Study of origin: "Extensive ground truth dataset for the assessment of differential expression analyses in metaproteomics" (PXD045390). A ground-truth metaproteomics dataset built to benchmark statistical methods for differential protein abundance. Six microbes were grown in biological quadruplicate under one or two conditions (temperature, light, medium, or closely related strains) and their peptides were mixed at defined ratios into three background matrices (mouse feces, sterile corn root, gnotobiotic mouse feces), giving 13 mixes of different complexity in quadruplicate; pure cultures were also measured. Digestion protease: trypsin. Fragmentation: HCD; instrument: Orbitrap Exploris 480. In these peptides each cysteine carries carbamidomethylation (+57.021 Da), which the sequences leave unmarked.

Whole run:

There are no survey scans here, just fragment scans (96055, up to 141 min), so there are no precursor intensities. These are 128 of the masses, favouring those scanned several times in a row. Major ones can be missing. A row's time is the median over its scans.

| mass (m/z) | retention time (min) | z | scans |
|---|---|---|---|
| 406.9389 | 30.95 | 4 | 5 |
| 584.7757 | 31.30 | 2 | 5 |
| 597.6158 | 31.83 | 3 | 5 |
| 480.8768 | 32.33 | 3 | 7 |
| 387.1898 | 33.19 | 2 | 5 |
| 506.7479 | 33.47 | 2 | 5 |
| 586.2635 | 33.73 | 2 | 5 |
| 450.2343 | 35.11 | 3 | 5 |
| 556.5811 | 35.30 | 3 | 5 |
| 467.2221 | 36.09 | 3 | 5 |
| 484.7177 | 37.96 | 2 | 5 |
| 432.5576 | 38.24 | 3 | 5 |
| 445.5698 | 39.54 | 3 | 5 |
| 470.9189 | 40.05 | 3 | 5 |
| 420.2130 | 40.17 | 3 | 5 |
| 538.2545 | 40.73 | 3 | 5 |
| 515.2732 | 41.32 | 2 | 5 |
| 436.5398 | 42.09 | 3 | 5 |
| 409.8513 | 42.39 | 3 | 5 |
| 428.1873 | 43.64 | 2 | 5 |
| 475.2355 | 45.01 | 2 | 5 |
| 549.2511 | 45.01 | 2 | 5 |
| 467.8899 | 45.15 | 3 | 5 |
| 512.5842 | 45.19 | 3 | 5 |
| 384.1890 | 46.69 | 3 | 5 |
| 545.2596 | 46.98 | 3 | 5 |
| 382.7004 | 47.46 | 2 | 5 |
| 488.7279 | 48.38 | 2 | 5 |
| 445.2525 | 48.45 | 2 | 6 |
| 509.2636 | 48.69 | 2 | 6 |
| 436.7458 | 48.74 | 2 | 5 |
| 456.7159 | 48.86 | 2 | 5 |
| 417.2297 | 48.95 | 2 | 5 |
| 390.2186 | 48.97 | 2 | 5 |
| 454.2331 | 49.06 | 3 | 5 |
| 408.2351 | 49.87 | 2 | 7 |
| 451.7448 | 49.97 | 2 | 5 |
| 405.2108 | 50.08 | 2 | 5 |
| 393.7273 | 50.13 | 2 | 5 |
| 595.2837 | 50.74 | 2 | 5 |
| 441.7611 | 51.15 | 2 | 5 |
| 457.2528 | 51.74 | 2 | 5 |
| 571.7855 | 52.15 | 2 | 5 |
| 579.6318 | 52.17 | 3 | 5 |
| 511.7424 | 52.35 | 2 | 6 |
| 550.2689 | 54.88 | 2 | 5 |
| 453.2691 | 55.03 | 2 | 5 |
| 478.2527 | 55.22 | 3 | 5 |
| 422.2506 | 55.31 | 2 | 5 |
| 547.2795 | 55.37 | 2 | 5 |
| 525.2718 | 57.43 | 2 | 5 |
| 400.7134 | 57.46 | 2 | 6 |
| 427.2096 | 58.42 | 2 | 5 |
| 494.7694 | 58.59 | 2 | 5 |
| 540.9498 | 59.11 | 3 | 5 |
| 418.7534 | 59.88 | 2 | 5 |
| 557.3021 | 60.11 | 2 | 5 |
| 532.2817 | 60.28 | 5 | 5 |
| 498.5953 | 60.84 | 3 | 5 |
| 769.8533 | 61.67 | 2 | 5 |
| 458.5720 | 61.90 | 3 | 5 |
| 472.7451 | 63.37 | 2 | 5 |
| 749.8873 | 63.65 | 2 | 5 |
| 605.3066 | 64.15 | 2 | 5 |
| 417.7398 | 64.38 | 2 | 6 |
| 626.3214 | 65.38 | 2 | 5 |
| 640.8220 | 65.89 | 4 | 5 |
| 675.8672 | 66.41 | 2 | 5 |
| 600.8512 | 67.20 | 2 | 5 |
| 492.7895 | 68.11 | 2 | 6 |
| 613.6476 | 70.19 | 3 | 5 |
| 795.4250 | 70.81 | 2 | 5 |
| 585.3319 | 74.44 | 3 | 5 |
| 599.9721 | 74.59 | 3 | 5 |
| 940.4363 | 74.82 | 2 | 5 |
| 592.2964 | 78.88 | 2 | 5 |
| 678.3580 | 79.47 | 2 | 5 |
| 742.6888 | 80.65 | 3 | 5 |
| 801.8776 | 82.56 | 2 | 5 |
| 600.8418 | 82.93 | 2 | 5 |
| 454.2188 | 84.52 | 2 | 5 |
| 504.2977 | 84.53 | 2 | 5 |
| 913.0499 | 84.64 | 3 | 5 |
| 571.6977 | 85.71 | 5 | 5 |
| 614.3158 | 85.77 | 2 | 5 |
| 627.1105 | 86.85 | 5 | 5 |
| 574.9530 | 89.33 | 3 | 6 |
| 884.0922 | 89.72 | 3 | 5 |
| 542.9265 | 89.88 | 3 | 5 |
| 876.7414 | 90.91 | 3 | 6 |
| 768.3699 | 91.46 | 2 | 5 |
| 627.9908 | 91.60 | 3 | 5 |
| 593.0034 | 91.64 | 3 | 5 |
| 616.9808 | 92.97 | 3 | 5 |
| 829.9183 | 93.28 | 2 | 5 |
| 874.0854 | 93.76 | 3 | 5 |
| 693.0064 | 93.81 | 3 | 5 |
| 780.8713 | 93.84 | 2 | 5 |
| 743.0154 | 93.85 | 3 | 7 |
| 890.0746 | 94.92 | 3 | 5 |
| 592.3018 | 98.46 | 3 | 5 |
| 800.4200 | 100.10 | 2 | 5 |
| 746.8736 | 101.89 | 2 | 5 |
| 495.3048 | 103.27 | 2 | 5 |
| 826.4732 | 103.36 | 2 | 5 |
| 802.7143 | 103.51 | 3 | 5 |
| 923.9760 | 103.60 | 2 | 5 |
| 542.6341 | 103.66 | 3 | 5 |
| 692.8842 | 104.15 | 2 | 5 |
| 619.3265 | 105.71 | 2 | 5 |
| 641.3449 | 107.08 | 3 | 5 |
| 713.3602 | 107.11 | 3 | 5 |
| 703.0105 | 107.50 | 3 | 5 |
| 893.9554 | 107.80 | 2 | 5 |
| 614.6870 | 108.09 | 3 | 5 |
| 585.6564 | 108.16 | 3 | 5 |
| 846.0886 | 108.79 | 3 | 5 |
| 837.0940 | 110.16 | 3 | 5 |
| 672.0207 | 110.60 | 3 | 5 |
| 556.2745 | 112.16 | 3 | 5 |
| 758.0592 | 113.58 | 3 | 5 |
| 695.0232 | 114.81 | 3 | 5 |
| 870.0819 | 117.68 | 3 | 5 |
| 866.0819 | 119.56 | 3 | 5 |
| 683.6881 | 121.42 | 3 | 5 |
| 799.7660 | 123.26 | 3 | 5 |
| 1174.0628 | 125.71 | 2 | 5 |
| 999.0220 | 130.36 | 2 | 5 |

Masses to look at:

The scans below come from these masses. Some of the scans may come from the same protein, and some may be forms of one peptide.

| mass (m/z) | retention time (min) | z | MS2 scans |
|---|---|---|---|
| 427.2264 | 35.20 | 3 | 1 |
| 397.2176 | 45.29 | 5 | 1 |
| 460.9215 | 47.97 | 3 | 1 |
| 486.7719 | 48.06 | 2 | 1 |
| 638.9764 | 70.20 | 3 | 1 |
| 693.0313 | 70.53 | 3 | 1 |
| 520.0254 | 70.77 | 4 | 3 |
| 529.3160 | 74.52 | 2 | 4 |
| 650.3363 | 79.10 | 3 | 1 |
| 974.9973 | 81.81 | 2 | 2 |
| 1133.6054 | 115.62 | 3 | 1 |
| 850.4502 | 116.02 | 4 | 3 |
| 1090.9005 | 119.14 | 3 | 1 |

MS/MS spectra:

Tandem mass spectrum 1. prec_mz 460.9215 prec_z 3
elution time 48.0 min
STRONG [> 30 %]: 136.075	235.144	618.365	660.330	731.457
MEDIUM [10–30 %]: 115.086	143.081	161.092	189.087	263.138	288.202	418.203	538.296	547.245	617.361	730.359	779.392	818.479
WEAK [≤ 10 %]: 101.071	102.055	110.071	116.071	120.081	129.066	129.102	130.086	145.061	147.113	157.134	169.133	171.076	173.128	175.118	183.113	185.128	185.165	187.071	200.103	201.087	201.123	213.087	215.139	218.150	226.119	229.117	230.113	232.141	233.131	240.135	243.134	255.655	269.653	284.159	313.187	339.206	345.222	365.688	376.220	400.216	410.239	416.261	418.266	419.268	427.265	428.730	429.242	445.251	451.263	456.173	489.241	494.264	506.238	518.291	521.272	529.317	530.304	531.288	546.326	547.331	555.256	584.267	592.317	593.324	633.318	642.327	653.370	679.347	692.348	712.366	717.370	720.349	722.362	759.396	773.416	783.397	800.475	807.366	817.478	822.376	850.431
Assignments:
- y1, 147.11
- y4, 518.29
- y5, 633.32
- y6, 730.36
- y6^2+, 365.69
- b2, 226.12
- b3, 339.21
- b4, 410.24
- b5, 538.30
- y1-H2O, 129.10
- y1-NH3, 130.09
- y6-H2O, 712.37
- b5-NH3, 521.27
- Imm-Q, 101.07
Ranking:
#1 PQLAQLPDDQKK, probability 90%
Source protein: Parvulin-like PPIase (RL4297, Q1MB98, Rhizobium johnstonii)

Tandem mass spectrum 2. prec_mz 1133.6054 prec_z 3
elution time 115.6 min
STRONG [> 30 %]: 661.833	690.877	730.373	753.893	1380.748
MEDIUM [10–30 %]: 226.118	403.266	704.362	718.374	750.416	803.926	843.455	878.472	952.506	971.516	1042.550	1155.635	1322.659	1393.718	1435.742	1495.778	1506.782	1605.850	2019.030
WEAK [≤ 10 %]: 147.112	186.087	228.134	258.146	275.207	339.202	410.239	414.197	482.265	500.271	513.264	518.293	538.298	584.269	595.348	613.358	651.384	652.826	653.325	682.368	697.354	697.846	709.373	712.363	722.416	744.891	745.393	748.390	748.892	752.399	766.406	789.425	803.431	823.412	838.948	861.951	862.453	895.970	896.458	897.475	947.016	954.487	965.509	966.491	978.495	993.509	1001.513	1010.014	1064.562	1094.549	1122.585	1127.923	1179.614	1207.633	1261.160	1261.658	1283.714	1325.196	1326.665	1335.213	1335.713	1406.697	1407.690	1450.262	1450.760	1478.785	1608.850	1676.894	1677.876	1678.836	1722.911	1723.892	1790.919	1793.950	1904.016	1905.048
Relative to scan 1, the neutral mass is about 2018.05 Da heavier. The peaks in common include scan 1's y1, y4 and y6.
Assignments:
- y1, 147.11
- y2, 275.21
- y3, 403.27
- y4, 518.29
- y6, 730.37
- y7, 843.46
- y8, 971.52
- y9, 1042.55
- y10, 1155.64
- y12, 1380.75
- y12^2+, 690.88
- y13, 1495.78
- y13^2+, 748.39
- y14, 1608.85
- y15, 1722.91
- y15^2+, 861.95
- y16, 1793.95
- y16^2+, 897.48
- y17^2+, 947.02
- y23^2+, 1261.16
- y24^2+, 1325.20
- y25^2+, 1393.72
- y26^2+, 1450.26
- b3, 258.15
- b5, 500.27
- b6, 613.36
- b7, 750.42
- b8, 878.47
- b9, 965.51
- b10, 1094.55
- b11, 1207.63
- b12, 1322.66
- b12^2+, 661.83
- b13, 1435.74
- b13^2+, 718.37
- b14, 1506.78
- b14^2+, 753.89
- b15, 1605.85
- b15^2+, 803.43
- b16, 1676.89
- b16^2+, 838.95
- b17, 1790.92
- b17^2+, 895.97
- b18, 1904.02
- b18^2+, 952.51
- b19, 2019.03
- b19^2+, 1010.01
- b21^2+, 1122.59
- b25^2+, 1335.21
- y6-H2O, 712.36
- y8-NH3, 954.49
- y9-NH3^2+, 513.26
- y12-NH3^2+, 682.37
- b5-H2O, 482.27
- b6-H2O, 595.35
- b12-H2O^2+, 652.83
- b12-NH3^2+, 653.33
- b13-H2O^2+, 709.37
- b14-H2O^2+, 744.89
- b19-NH3^2+, 1001.51
- a7, 722.42
- a14, 1478.79
- prec-NH3^3+, 1127.92
- int(AN), 186.09
- int(PQ), 226.12
- int(NL), 228.13
- int(PQL), 339.20
- int(PQLA), 410.24
- int(ANLD), 414.20
- int(PQLAQ), 538.30
- int(PDDQK), 584.27
- int(PQLAQL), 651.38
- b14-H2O^2+ isotope, 745.39
- y13^2+ isotope, 748.89
- b15^2+ isotope, 803.93
- y15^2+ isotope, 862.45
- y23^2+ isotope, 1261.66
- b25^2+ isotope, 1335.71
- y26^2+ isotope, 1450.76
Ranking:
#1 VGTLEIHQSELDLAVANLDPQLAQLPDDQKK, probability 90%
Source protein: Parvulin-like PPIase (RL4297, Q1MB98, Rhizobium johnstonii)

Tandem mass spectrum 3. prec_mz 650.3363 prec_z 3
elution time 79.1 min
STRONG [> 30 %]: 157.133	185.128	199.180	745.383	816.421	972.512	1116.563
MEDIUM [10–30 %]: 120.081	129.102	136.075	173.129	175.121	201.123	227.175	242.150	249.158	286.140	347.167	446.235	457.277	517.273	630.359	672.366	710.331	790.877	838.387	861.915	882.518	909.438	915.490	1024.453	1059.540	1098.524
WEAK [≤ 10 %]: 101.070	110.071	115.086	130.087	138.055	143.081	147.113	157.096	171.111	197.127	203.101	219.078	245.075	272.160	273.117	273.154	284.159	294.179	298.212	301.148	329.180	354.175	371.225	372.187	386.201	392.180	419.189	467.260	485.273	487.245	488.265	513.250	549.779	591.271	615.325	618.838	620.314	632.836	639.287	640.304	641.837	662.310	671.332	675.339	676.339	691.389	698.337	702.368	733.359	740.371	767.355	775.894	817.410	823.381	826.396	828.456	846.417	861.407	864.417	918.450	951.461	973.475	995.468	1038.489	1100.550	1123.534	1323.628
Assignments:
- y1, 147.11
- y2, 294.18
- y5, 639.29
- y6, 767.36
- y8, 995.47
- y11, 1323.63
- y13^2+, 733.36
- y14^2+, 790.88
- y15^2+, 826.40
- y16^2+, 861.92
- y17^2+, 918.45
- b2, 227.18
- b3, 298.21
- y1-H2O, 129.10
- y1-NH3, 130.09
- y17-H2O^2+, 909.44
- a2, 199.18
- Imm-Q, 101.07
- Imm-F, 120.08
Ranking:
#1 LLAADAAAEKLDQTDEFK, probability 99%
Source protein: Parvulin-like PPIase (RL4297, Q1MB98, Rhizobium johnstonii)
Further peaks fit a co-eluting peptide: ALGSGVADLAVGDR/2 at m/z 650.85, with y1 175.12, b2 185.13, b3 242.15, b4 329.18, y3 347.17, b5 386.20, y4 446.24, b6 485.27, y5 517.27, y6 630.36, b8 671.33, y7 745.38, y8 816.42, y9 915.49, y10 972.51, y11 1059.54, y12 1116.56

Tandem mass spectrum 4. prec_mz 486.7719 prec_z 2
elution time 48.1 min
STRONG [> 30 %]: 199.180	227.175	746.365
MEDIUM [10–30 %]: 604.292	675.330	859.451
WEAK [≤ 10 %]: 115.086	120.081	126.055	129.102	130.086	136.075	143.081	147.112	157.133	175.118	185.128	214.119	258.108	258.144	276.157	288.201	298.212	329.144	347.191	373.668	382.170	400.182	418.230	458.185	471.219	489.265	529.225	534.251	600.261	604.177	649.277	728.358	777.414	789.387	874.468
Compared with scan 3, the neutral mass is about 976.46 Da lighter. The peaks in common include that scan's b2, b3 and y1.
Assignments:
- y1, 147.11
- y2, 276.16
- y3, 347.19
- y4, 418.23
- y5, 489.27
- y6, 604.29
- y7, 675.33
- y8, 746.37
- y9, 859.45
- b2, 227.18
- b3, 298.21
- y1-H2O, 129.10
- y1-NH3, 130.09
- y2-H2O, 258.14
- y8-H2O, 728.36
- a2, 199.18
- int(AA-CO), 115.09
- int(AA), 143.08
- int(LA-CO), 157.13
- int(LA), 185.13
- int(AAA), 214.12
- int(AAD), 258.11
- int(AADA), 329.14
Ranking:
#1 LLAADAAAEK, probability 99%
Source protein: Parvulin-like PPIase (RL4297, Q1MB98, Rhizobium johnstonii)

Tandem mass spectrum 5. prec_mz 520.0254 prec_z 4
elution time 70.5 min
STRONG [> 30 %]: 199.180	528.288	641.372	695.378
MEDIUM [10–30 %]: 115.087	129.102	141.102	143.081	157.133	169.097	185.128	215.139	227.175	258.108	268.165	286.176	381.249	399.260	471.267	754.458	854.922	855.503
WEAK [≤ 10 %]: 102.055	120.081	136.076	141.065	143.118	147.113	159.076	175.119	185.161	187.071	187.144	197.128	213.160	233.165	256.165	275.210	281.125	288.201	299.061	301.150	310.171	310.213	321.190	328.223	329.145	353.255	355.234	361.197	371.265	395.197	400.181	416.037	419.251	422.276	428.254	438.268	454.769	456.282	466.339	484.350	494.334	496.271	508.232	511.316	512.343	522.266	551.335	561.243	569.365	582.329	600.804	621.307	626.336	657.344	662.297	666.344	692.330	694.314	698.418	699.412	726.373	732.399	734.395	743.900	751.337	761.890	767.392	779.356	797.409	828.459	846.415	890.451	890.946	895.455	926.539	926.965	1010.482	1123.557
Relative to scan 3, this peptide measures about 128.09 Da heavier. Recurring here: scan 3's b2 and y1. Shifted by that mass, divided by the ion's charge: that scan's y6 to 895.46 (y7 here), y8 to 1123.56 (y9 here), y13^2+ to 797.41 (y14^2+ here), y14^2+ to 854.92 (y15^2+ here).
Assignments:
- y1, 147.11
- y2, 275.21
- y3, 422.28
- y5, 666.34
- y6, 767.39
- y7, 895.46
- y8, 1010.48
- y9, 1123.56
- y10^2+, 626.34
- y12^2+, 726.37
- y13^2+, 761.89
- y14^2+, 797.41
- y15^2+, 854.92
- b2, 227.18
- y1-H2O, 129.10
- y15-NH3^2+, 846.42
- a2, 199.18
- Imm-E, 102.06
- Imm-F, 120.08
Ranking:
#1 LLAADAAAEKLDQTDEFKK, probability 99%
Source protein: Parvulin-like PPIase (RL4297, Q1MB98, Rhizobium johnstonii)
Further peaks fit a co-eluting peptide: LATLIGPAAGR/2 at m/z 520.32, with y1 175.12, b2 185.13, b3 286.18, b4 399.26, y5 471.27, b5 512.34, y6 528.29, b6 569.37, y7 641.37, y8 754.46, y9 855.50, y10 926.54

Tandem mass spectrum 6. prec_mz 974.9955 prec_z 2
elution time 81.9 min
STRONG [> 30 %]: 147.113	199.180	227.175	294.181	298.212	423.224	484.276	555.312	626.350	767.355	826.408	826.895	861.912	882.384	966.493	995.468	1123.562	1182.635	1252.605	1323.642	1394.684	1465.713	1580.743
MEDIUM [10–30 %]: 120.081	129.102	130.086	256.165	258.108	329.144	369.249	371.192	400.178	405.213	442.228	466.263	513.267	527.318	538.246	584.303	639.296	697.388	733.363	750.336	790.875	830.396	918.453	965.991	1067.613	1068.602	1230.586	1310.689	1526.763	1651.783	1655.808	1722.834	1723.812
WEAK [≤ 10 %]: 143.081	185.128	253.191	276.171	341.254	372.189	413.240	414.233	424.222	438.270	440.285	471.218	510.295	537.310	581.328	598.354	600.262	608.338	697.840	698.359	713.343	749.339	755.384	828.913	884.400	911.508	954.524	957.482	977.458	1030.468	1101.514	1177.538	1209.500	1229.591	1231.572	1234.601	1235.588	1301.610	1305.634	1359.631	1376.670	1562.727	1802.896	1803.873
Same neutral mass as scan 3, at another charge, but 3 min later. Recurring here: that scan's y5, y6, y8, y11, y13^2+, y14^2+, y16^2+ and y17^2+.
Assignments:
- y1, 147.11
- y2, 294.18
- y3, 423.22
- y4, 538.25
- y5, 639.30
- y6, 767.36
- y7, 882.38
- y8, 995.47
- y9, 1123.56
- y10, 1252.61
- y11, 1323.64
- y12, 1394.68
- y12^2+, 697.84
- y13, 1465.71
- y13^2+, 733.36
- y14, 1580.74
- y14^2+, 790.88
- y15, 1651.78
- y16^2+, 861.91
- y17^2+, 918.45
- b2, 227.18
- b3, 298.21
- b4, 369.25
- b5, 484.28
- b6, 555.31
- b7, 626.35
- b8, 697.39
- b10, 954.52
- b11, 1067.61
- b12, 1182.64
- b13, 1310.69
- b15, 1526.76
- b16, 1655.81
- y1-H2O, 129.10
- y1-NH3, 130.09
- y2-H2O, 276.17
- y3-H2O, 405.21
- y6-H2O, 749.34
- y6-NH3, 750.34
- y8-H2O, 977.46
- y10-H2O, 1234.60
- y10-NH3, 1235.59
- y11-H2O, 1305.63
- y12-H2O, 1376.67
- y14-H2O, 1562.73
- b5-H2O, 466.26
- b7-H2O, 608.34
- a2, 199.18
- a4, 341.25
- a6, 527.32
- a7, 598.35
- prec-H2O^2+, 965.99
- int(AA), 143.08
- int(LA), 185.13
- int(LAA), 256.17
- int(AAD), 258.11
- int(AADA), 329.14
- int(LAAD), 371.19
- Imm-F, 120.08
- prec-H2O^2+ isotope, 966.49
Ranking:
#1 LLAADAAAEKLDQTDEFK, probability 99%
Source protein: Parvulin-like PPIase (RL4297, Q1MB98, Rhizobium johnstonii)

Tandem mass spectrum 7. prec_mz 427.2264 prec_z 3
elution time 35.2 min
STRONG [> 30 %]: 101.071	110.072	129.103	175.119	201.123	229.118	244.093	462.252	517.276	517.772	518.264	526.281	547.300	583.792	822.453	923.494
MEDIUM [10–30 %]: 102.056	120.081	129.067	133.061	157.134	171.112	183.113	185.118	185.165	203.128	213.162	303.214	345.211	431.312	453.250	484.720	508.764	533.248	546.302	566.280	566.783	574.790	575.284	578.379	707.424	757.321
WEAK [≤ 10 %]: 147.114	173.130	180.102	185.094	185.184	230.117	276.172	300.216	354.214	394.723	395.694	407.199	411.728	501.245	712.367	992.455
Assignments:
- y1, 175.12
- y2, 303.21
- y3, 431.31
- y4, 578.38
- y5, 707.42
- y5^2+, 354.21
- y6, 822.45
- y6^2+, 411.73
- y7, 923.49
- y7^2+, 462.25
- y8^2+, 526.28
- y9^2+, 583.79
- b2, 229.12
- y5-H2O^2+, 345.21
- y7-H2O^2+, 453.25
- y8-H2O^2+, 517.28
- y8-NH3^2+, 517.77
- y9-H2O^2+, 574.79
- y9-NH3^2+, 575.28
- a2, 201.12
- int(DQ), 244.09
- int(FK), 276.17
- Imm-Q, 101.07
- Imm-E, 102.06
- Imm-F, 120.08
Ranking:
#1 LDQTDEFKKR, probability 99%
Source protein: Parvulin-like PPIase (RL4297, Q1MB98, Rhizobium johnstonii)

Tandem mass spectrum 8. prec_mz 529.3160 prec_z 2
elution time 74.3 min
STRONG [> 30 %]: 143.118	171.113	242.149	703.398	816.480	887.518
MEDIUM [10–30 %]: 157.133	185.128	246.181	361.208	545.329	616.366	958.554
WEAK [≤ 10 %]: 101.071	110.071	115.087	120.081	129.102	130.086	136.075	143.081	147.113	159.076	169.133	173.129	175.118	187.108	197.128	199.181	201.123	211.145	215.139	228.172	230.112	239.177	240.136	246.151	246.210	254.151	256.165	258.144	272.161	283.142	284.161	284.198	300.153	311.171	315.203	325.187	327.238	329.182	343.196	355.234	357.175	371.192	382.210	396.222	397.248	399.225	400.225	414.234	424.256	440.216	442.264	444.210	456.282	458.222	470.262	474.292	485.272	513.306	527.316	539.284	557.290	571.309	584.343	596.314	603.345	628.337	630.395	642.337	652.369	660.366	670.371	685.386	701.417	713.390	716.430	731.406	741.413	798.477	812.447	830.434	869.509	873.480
Assignments:
- y1, 147.11
- y2, 246.18
- y3, 361.21
- y4, 474.29
- y5, 545.33
- y6, 616.37
- y7, 703.40
- y8, 816.48
- y9, 887.52
- y10, 958.55
- b2, 171.11
- b3, 242.15
- b4, 355.23
- b5, 442.26
- b6, 513.31
- b7, 584.34
- b9, 812.45
- y1-H2O, 129.10
- y1-NH3, 130.09
- y2-H2O, 228.17
- y3-H2O, 343.20
- y4-H2O, 456.28
- y5-H2O, 527.32
- y7-H2O, 685.39
- y8-H2O, 798.48
- y9-H2O, 869.51
- b5-H2O, 424.26
- a2, 143.12
- a4, 327.24
- int(AA-CO), 115.09
- int(AA), 143.08
- int(AL-CO), 157.13
- int(SA), 159.08
- int(LS-CO), 173.13
- int(AL), 185.13
- int(LS), 201.12
- int(SAA), 230.11
- int(ALS-H2O), 254.15
- int(AAL), 256.17
- int(ALS), 272.16
- int(AID), 300.15
- int(AAID), 371.19
- int(AIDV), 399.23
Ranking:
#1 VAALSAAIDVK, probability 99%
Source protein: Parvulin-like PPIase (RL4297, Q1MB98, Rhizobium johnstonii)

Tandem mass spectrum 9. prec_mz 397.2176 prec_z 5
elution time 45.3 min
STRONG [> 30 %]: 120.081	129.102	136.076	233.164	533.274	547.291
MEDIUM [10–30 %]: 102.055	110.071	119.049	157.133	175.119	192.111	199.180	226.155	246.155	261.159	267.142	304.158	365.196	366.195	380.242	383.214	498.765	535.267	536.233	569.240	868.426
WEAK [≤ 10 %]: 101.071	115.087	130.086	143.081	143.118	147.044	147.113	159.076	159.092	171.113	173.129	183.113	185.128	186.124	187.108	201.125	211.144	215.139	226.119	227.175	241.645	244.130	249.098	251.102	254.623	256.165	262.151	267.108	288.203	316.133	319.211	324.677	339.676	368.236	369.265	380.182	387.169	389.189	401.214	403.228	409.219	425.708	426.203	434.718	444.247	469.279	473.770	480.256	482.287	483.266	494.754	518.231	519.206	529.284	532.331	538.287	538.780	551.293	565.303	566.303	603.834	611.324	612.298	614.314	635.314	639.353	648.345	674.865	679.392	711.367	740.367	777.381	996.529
Assignments:
- y1, 175.12
- y2, 246.16
- y3, 383.21
- y3^2+, 192.11
- y4, 482.29
- y4^2+, 241.65
- y5, 611.32
- y6, 740.37
- y7, 868.43
- y7^2+, 434.72
- y8, 996.53
- y8^2+, 498.77
- y9^2+, 547.29
- y9^3+, 365.20
- y10^2+, 603.83
- y11^2+, 639.35
- y12^2+, 674.87
- y13^3+, 483.27
- y7-H2O^2+, 425.71
- y7-NH3^2+, 426.20
- y9-H2O^2+, 538.29
- y9-NH3^2+, 538.78
- b4-NH3, 518.23
- b7-NH3^2+, 380.18
- int(AAL), 256.17
- int(PKQEE), 612.30
- int(PKQEEV), 711.37
- Imm-Q, 101.07
- Imm-E, 102.06
- Imm-H, 110.07
- Imm-Y, 136.08
Ranking:
#1 YNKEVAALPKQEEVHAR, probability 90%
Source protein: a variant or close relative of Parvulin-like PPIase (RL4297, Q1MB98, Rhizobium johnstonii)
Further peaks fit a co-eluting peptide: M(ox)PAAFSR/2 at m/z 398.19, with y2 262.15, b3 316.13, b4 387.17, y3 409.22, y4 480.26, y5 551.29, y6 648.35

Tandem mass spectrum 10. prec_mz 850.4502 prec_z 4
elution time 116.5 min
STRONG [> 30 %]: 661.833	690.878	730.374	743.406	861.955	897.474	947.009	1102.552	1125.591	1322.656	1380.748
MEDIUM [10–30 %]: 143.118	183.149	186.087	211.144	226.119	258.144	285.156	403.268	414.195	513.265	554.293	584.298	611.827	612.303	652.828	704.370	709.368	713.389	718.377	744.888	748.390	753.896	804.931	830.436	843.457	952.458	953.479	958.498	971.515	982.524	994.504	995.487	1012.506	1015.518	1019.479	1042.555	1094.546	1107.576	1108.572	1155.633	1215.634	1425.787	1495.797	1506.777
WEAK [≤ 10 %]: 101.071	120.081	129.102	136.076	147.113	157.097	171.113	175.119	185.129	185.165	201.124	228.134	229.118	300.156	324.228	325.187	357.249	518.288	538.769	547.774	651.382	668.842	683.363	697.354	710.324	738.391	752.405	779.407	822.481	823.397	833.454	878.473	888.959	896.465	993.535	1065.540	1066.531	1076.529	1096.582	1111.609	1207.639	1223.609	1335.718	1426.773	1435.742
The same neutral mass as scan 2, in a different charge state. Shared peaks include that scan's y9, y10, y12, y12^2+, y13^2+, y15^2+, y16^2+ and y17^2+.
Assignments:
- y1, 147.11
- y3, 403.27
- y4, 518.29
- y6, 730.37
- y7, 843.46
- y8, 971.52
- y9, 1042.56
- y10, 1155.63
- y12, 1380.75
- y12^2+, 690.88
- y13^2+, 748.39
- y14^2+, 804.93
- y15^2+, 861.96
- y16^2+, 897.47
- y17^2+, 947.01
- y18^2+, 982.52
- y20^2+, 1096.58
- b2, 157.10
- b3, 258.14
- b8, 878.47
- b10, 1094.55
- b10^2+, 547.77
- b11, 1207.64
- b12, 1322.66
- b12^2+, 661.83
- b13, 1435.74
- b13^2+, 718.38
- b14, 1506.78
- b14^2+, 753.90
- y9-NH3^2+, 513.27
- y16-NH3^2+, 888.96
- b10-H2O, 1076.53
- b10-H2O^2+, 538.77
- b12-H2O^2+, 652.83
- b13-H2O^2+, 709.37
- b14-H2O^2+, 744.89
- b16-NH3^2+, 830.44
- a2, 129.10
- int(AV-CO), 143.12
- int(AV), 171.11
- int(LP-CO), 183.15
- int(LA), 185.13
- int(AN), 186.09
- int(LD-CO), 201.12
- int(LP), 211.14
- int(PQ), 226.12
- int(NL), 228.13
- int(LD), 229.12
- int(VAN), 285.16
- int(DLA), 300.16
- int(ANLD), 414.20
- int(PQLAQL), 651.38
- Imm-Q, 101.07
Ranking:
#1 VGTLEIHQSELDLAVANLDPQLAQLPDDQKK, probability 99%
Source protein: Parvulin-like PPIase (RL4297, Q1MB98, Rhizobium johnstonii)

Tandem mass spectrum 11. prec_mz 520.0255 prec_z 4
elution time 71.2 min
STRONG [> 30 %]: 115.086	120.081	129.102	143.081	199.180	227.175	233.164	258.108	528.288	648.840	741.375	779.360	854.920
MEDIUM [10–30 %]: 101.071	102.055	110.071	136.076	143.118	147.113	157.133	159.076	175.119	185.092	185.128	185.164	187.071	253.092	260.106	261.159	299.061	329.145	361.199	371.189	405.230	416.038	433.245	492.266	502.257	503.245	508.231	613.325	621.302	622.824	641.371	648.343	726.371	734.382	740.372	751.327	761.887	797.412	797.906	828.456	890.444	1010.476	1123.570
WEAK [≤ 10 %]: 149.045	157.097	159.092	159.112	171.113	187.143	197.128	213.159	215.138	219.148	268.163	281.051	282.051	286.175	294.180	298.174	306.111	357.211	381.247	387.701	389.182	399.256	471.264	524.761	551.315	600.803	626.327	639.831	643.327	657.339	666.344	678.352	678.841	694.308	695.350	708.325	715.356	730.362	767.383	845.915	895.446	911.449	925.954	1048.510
The same precursor as scan 5. Recurring here: that scan's y7, y8, y9, y10^2+, y12^2+, y13^2+, y14^2+ and y15^2+.
Assignments:
- y1, 147.11
- y4, 551.32
- y5, 666.34
- y6, 767.38
- y7, 895.45
- y8, 1010.48
- y9, 1123.57
- y10^2+, 626.33
- y12^2+, 726.37
- y13^2+, 761.89
- y14^2+, 797.41
- y15^2+, 854.92
- y16^2+, 890.44
- y17^2+, 925.95
- b2, 227.18
- y1-H2O, 129.10
- y5-H2O, 648.34
- y15-H2O^2+, 845.92
- a2, 199.18
- int(AAD), 258.11
- int(AADA), 329.15
- int(KLD), 357.21
- int(LAAD), 371.19
- Imm-Q, 101.07
- Imm-E, 102.06
- Imm-F, 120.08
- y14^2+ isotope, 797.91
Ranking:
#1 LLAADAAAEKLDQTDEFKK, probability 99%
Source protein: Parvulin-like PPIase (RL4297, Q1MB98, Rhizobium johnstonii)

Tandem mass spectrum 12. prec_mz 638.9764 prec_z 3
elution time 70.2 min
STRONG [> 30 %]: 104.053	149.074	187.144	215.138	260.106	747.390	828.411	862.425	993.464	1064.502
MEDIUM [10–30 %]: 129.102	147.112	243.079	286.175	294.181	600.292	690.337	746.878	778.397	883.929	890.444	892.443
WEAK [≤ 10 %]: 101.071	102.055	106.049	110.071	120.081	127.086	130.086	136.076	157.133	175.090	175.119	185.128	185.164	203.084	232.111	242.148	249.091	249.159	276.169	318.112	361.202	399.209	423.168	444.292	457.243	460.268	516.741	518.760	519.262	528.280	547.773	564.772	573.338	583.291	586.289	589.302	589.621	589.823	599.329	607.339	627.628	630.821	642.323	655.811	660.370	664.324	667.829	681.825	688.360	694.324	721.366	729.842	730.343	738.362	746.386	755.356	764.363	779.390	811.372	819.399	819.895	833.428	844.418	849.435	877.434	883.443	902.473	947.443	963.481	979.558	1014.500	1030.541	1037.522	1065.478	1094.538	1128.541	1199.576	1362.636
Assignments:
- y1, 147.11
- y2, 294.18
- y3, 457.24
- y4, 528.28
- y5, 642.32
- y9^2+, 589.30
- y11^2+, 690.34
- y12^2+, 746.88
- y13^2+, 828.41
- y14^2+, 892.44
- b2, 260.11
- b3, 423.17
- b11^2+, 694.32
- b12^2+, 729.84
- b13^2+, 811.37
- y1-H2O, 129.10
- y1-NH3, 130.09
- y2-H2O, 276.17
- y11-NH3, 1362.64
- y11-NH3^2+, 681.83
- y12-NH3^2+, 738.36
- y13-H2O^2+, 819.40
- y13-NH3^2+, 819.90
- y14-NH3^2+, 883.93
- b2-NH3, 243.08
- a2, 232.11
- Imm-Q, 101.07
- Imm-E, 102.06
- Imm-M, 104.05
- Imm-H, 110.07
- Imm-F, 120.08
- Imm-Y, 136.08
- b12^2+ isotope, 730.34
Ranking:
#1 MQYLSDRELHNAYFK, probability 99%
Source protein: Parvulin-like PPIase (RL4297, Q1MB98, Rhizobium johnstonii)

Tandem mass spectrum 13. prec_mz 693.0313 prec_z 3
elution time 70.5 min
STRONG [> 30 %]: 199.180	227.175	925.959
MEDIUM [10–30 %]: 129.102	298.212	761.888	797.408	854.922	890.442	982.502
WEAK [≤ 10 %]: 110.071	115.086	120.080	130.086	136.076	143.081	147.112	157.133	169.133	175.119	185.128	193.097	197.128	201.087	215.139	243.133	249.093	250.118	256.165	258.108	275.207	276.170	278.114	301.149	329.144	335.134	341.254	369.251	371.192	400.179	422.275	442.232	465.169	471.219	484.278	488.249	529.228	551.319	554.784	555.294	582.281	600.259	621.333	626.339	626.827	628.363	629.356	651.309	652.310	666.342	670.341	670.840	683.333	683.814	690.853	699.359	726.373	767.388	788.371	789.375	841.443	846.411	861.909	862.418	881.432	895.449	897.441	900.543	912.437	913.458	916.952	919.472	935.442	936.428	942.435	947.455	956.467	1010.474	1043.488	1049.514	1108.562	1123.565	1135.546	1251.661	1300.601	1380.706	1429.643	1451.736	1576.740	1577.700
The same neutral mass as scan 5, at another charge and at about the same time. Recurring here: that scan's y6, y7, y8, y9, y12^2+, y13^2+, y14^2+ and y15^2+.
Assignments:
- y1, 147.11
- y2, 275.21
- y3, 422.28
- y4, 551.32
- y5, 666.34
- y6, 767.39
- y7, 895.45
- y8, 1010.47
- y9, 1123.57
- y10, 1251.66
- y11, 1380.71
- y11^2+, 690.85
- y12, 1451.74
- y12^2+, 726.37
- y13^2+, 761.89
- y14^2+, 797.41
- y15^2+, 854.92
- y16^2+, 890.44
- y17^2+, 925.96
- y18^2+, 982.50
- b2, 227.18
- b3, 298.21
- b4, 369.25
- b5, 484.28
- y1-H2O, 129.10
- y1-NH3, 130.09
- y15-NH3^2+, 846.41
- y16-H2O^2+, 881.43
- y17-H2O^2+, 916.95
- a2, 199.18
- a4, 341.25
- int(AA-CO), 115.09
- int(AA), 143.08
- int(LA-CO), 157.13
- int(LA), 185.13
- int(AE), 201.09
- int(LAA), 256.17
- int(AAD), 258.11
- int(FK), 276.17
- int(AADA), 329.14
- int(LAAD), 371.19
- Imm-F, 120.08
Ranking:
#1 LLAADAAAEKLDQTDEFKK, probability 99%
Source protein: Parvulin-like PPIase (RL4297, Q1MB98, Rhizobium johnstonii)
Further peaks fit a co-eluting peptide: GYNLFHYTPDR/2 at m/z 691.82, with y1 175.12, b3 335.13, y4 488.25, y5 651.31, y6 788.37

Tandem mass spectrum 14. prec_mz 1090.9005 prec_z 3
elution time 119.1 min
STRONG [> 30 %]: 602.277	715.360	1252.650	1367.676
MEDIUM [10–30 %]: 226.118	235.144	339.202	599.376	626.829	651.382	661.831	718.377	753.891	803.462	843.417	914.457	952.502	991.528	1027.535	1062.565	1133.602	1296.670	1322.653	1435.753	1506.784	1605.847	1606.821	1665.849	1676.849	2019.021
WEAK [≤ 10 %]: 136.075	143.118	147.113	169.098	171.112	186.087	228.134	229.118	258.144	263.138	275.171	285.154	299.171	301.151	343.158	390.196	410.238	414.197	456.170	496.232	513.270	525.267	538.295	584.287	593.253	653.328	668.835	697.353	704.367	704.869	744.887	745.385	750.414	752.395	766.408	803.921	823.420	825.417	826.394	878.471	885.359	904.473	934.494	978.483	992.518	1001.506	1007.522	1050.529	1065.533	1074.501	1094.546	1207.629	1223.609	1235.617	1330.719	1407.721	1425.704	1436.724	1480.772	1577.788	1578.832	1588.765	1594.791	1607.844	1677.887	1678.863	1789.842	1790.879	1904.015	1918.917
Compared with scan 10, this peptide measures about 128.09 Da lighter. Shared peaks include that scan's b11, b12, b12^2+, b13, b13^2+, b14, b14^2+ and y1. Moved by the same mass: scan 10's y3 to 275.17 (y2 here), y4 to 390.20 (y3 here), y6 to 602.28 (y5 here), y7 to 715.36 (y6 here), y8 to 843.42 (y7 here).
Assignments:
- y1, 147.11
- y2, 275.17
- y3, 390.20
- y5, 602.28
- y6, 715.36
- y7, 843.42
- y8, 914.46
- y9, 1027.54
- y11, 1252.65
- y11^2+, 626.83
- y12, 1367.68
- y13, 1480.77
- y14, 1594.79
- y15, 1665.85
- b3, 258.14
- b7, 750.41
- b8, 878.47
- b10, 1094.55
- b11, 1207.63
- b12, 1322.65
- b12^2+, 661.83
- b13, 1435.75
- b13^2+, 718.38
- b14, 1506.78
- b14^2+, 753.89
- b15, 1605.85
- b18, 1904.02
- b18^2+, 952.50
- b19, 2019.02
- y6-H2O, 697.35
- y7-H2O, 825.42
- y7-NH3, 826.39
- y11-NH3, 1235.62
- y14-NH3, 1577.79
- b14-H2O^2+, 744.89
- b14-NH3^2+, 745.39
- b19-NH3^2+, 1001.51
- int(AV-CO), 143.12
- int(AV), 171.11
- int(AN), 186.09
- int(PQ), 226.12
- int(NL), 228.13
- int(LD), 229.12
- int(VAN), 285.15
- int(ANL), 299.17
- int(PQL), 339.20
- int(NLD), 343.16
- int(PQLA), 410.24
- int(ANLD), 414.20
- int(PDDQ), 456.17
- int(PQLAQ), 538.30
- int(PQLAQL), 651.38
Ranking:
#1 VGTLEIHQSELDLAVANLDPQLAQLPDDQK, probability 99%
Source protein: Parvulin-like PPIase (RL4297, Q1MB98, Rhizobium johnstonii)

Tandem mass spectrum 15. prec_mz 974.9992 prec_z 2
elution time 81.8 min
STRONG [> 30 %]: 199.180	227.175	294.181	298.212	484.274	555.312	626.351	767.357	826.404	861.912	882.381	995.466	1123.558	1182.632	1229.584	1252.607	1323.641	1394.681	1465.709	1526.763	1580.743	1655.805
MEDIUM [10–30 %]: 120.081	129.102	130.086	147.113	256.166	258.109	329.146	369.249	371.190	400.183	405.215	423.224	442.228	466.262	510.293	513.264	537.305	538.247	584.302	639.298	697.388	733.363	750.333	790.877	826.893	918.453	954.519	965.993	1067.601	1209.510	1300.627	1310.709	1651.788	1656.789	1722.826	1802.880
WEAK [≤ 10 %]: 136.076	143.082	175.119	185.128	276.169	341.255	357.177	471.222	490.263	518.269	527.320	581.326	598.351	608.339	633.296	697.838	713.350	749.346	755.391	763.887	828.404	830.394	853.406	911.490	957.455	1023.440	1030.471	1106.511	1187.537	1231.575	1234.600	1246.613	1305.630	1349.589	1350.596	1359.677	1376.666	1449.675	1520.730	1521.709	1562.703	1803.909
The same neutral mass as scan 3, at another charge, but 3 min later. The peaks in common include scan 3's y6, y8, y11, y13^2+, y14^2+, y15^2+, y16^2+ and y17^2+.
Assignments:
- y1, 147.11
- y2, 294.18
- y3, 423.22
- y4, 538.25
- y5, 639.30
- y6, 767.36
- y7, 882.38
- y8, 995.47
- y9, 1123.56
- y10, 1252.61
- y11, 1323.64
- y12, 1394.68
- y12^2+, 697.84
- y13, 1465.71
- y13^2+, 733.36
- y14, 1580.74
- y14^2+, 790.88
- y15, 1651.79
- y15^2+, 826.40
- y16, 1722.83
- y16^2+, 861.91
- y17^2+, 918.45
- b2, 227.18
- b3, 298.21
- b4, 369.25
- b5, 484.27
- b6, 555.31
- b7, 626.35
- b8, 697.39
- b10, 954.52
- b11, 1067.60
- b12, 1182.63
- b13, 1310.71
- b15, 1526.76
- b15^2+, 763.89
- b16, 1655.81
- b16^2+, 828.40
- b17, 1802.88
- y1-H2O, 129.10
- y1-NH3, 130.09
- y2-H2O, 276.17
- y3-H2O, 405.22
- y6-H2O, 749.35
- y6-NH3, 750.33
- y10-H2O, 1234.60
- y11-H2O, 1305.63
- y12-H2O, 1376.67
- y16-NH3^2+, 853.41
- b5-H2O, 466.26
- b6-H2O, 537.31
- b7-H2O, 608.34
- a2, 199.18
- a4, 341.26
- a6, 527.32
- a7, 598.35
- prec-H2O^2+, 965.99
- int(AA), 143.08
- int(LA), 185.13
- int(LAA), 256.17
- int(AAD), 258.11
- int(AADA), 329.15
- int(LDQ), 357.18
- int(LAAD), 371.19
- Imm-F, 120.08
Ranking:
#1 LLAADAAAEKLDQTDEFK, probability 99%
Source protein: Parvulin-like PPIase (RL4297, Q1MB98, Rhizobium johnstonii)

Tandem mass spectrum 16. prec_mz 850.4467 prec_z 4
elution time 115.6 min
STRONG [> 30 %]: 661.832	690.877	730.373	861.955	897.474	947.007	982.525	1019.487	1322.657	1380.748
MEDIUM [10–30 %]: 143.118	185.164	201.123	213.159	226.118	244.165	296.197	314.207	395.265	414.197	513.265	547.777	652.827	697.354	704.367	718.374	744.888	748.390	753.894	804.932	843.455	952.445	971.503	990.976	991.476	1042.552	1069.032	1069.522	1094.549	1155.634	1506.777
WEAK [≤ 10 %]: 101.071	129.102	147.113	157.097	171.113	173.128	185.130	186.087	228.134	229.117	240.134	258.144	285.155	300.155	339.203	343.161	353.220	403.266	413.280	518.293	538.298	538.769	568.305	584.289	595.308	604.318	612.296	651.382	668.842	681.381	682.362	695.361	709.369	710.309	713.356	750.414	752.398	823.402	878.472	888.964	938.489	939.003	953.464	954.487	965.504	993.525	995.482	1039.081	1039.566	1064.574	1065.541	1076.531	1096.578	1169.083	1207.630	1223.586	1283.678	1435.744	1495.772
Same precursor as scan 10. Recurring here: scan 10's y12^2+, y13^2+, y14^2+, y15^2+, y16^2+, y17^2+, y18^2+ and y20^2+.
Assignments:
- y1, 147.11
- y3, 403.27
- y4, 518.29
- y6, 730.37
- y7, 843.46
- y9, 1042.55
- y10, 1155.63
- y12, 1380.75
- y12^2+, 690.88
- y13, 1495.77
- y13^2+, 748.39
- y14^2+, 804.93
- y15^2+, 861.96
- y16^2+, 897.47
- y17^2+, 947.01
- y18^2+, 982.53
- y20^2+, 1096.58
- b2, 157.10
- b3, 258.14
- b7, 750.41
- b8, 878.47
- b9, 965.50
- b10, 1094.55
- b10^2+, 547.78
- b11, 1207.63
- b11^2+, 604.32
- b12, 1322.66
- b12^2+, 661.83
- b13, 1435.74
- b13^2+, 718.37
- b14, 1506.78
- b14^2+, 753.89
- y8-NH3, 954.49
- y9-NH3^2+, 513.27
- y12-NH3^2+, 682.36
- y16-NH3^2+, 888.96
- y17-NH3^2+, 938.49
- b3-H2O, 240.13
- b4-H2O, 353.22
- b10-H2O, 1076.53
- b10-H2O^2+, 538.77
- b11-H2O^2+, 595.31
- b12-H2O^2+, 652.83
- b13-H2O^2+, 709.37
- b14-H2O^2+, 744.89
- a2, 129.10
- int(AV-CO), 143.12
- int(AV), 171.11
- int(LA), 185.13
- int(AN), 186.09
- int(LD-CO), 201.12
- int(PQ), 226.12
- int(NL), 228.13
- int(LD), 229.12
- int(VAN), 285.16
- int(DLA), 300.16
- int(PQL), 339.20
- int(NLD), 343.16
- int(ANLD), 414.20
- int(PQLAQ), 538.30
- int(PQLAQL), 651.38
- Imm-Q, 101.07
Ranking:
#1 VGTLEIHQSELDLAVANLDPQLAQLPDDQKK, probability 99%
Source protein: Parvulin-like PPIase (RL4297, Q1MB98, Rhizobium johnstonii)

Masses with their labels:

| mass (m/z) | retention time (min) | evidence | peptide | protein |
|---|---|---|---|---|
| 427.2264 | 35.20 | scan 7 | LDQTDEFKKR | Parvulin-like PPIase (Q1MB98) |
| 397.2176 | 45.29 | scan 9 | YNKEVAALPKQEEVHAR | a variant or close relative of Parvulin-like PPIase (Q1MB98) |
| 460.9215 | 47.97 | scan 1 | PQLAQLPDDQKK | Parvulin-like PPIase (Q1MB98) |
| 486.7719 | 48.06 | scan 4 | LLAADAAAEK | Parvulin-like PPIase (Q1MB98) |
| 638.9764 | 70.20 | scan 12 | MQYLSDRELHNAYFK | Parvulin-like PPIase (Q1MB98) |
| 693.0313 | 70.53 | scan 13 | LLAADAAAEKLDQTDEFKK | Parvulin-like PPIase (Q1MB98) |
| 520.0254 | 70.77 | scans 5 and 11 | LLAADAAAEKLDQTDEFKK | Parvulin-like PPIase (Q1MB98) |
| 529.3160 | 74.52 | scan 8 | VAALSAAIDVK | Parvulin-like PPIase (Q1MB98) |
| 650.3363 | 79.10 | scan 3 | LLAADAAAEKLDQTDEFK | Parvulin-like PPIase (Q1MB98) |
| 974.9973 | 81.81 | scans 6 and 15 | LLAADAAAEKLDQTDEFK | Parvulin-like PPIase (Q1MB98) |
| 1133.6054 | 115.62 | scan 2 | VGTLEIHQSELDLAVANLDPQLAQLPDDQKK | Parvulin-like PPIase (Q1MB98) |
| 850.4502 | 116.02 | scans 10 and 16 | VGTLEIHQSELDLAVANLDPQLAQLPDDQKK | Parvulin-like PPIase (Q1MB98) |
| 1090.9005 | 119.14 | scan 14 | VGTLEIHQSELDLAVANLDPQLAQLPDDQK | Parvulin-like PPIase (Q1MB98) |

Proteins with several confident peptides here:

- Scans 1, 2, 3, 4, 5, 6, 7, 8, 9, 10, 11, 12, 13, 14, 15 and 16: 10 peptides of Parvulin-like PPIase (RL4297, Q1MB98, Rhizobium johnstonii) or of its close relatives.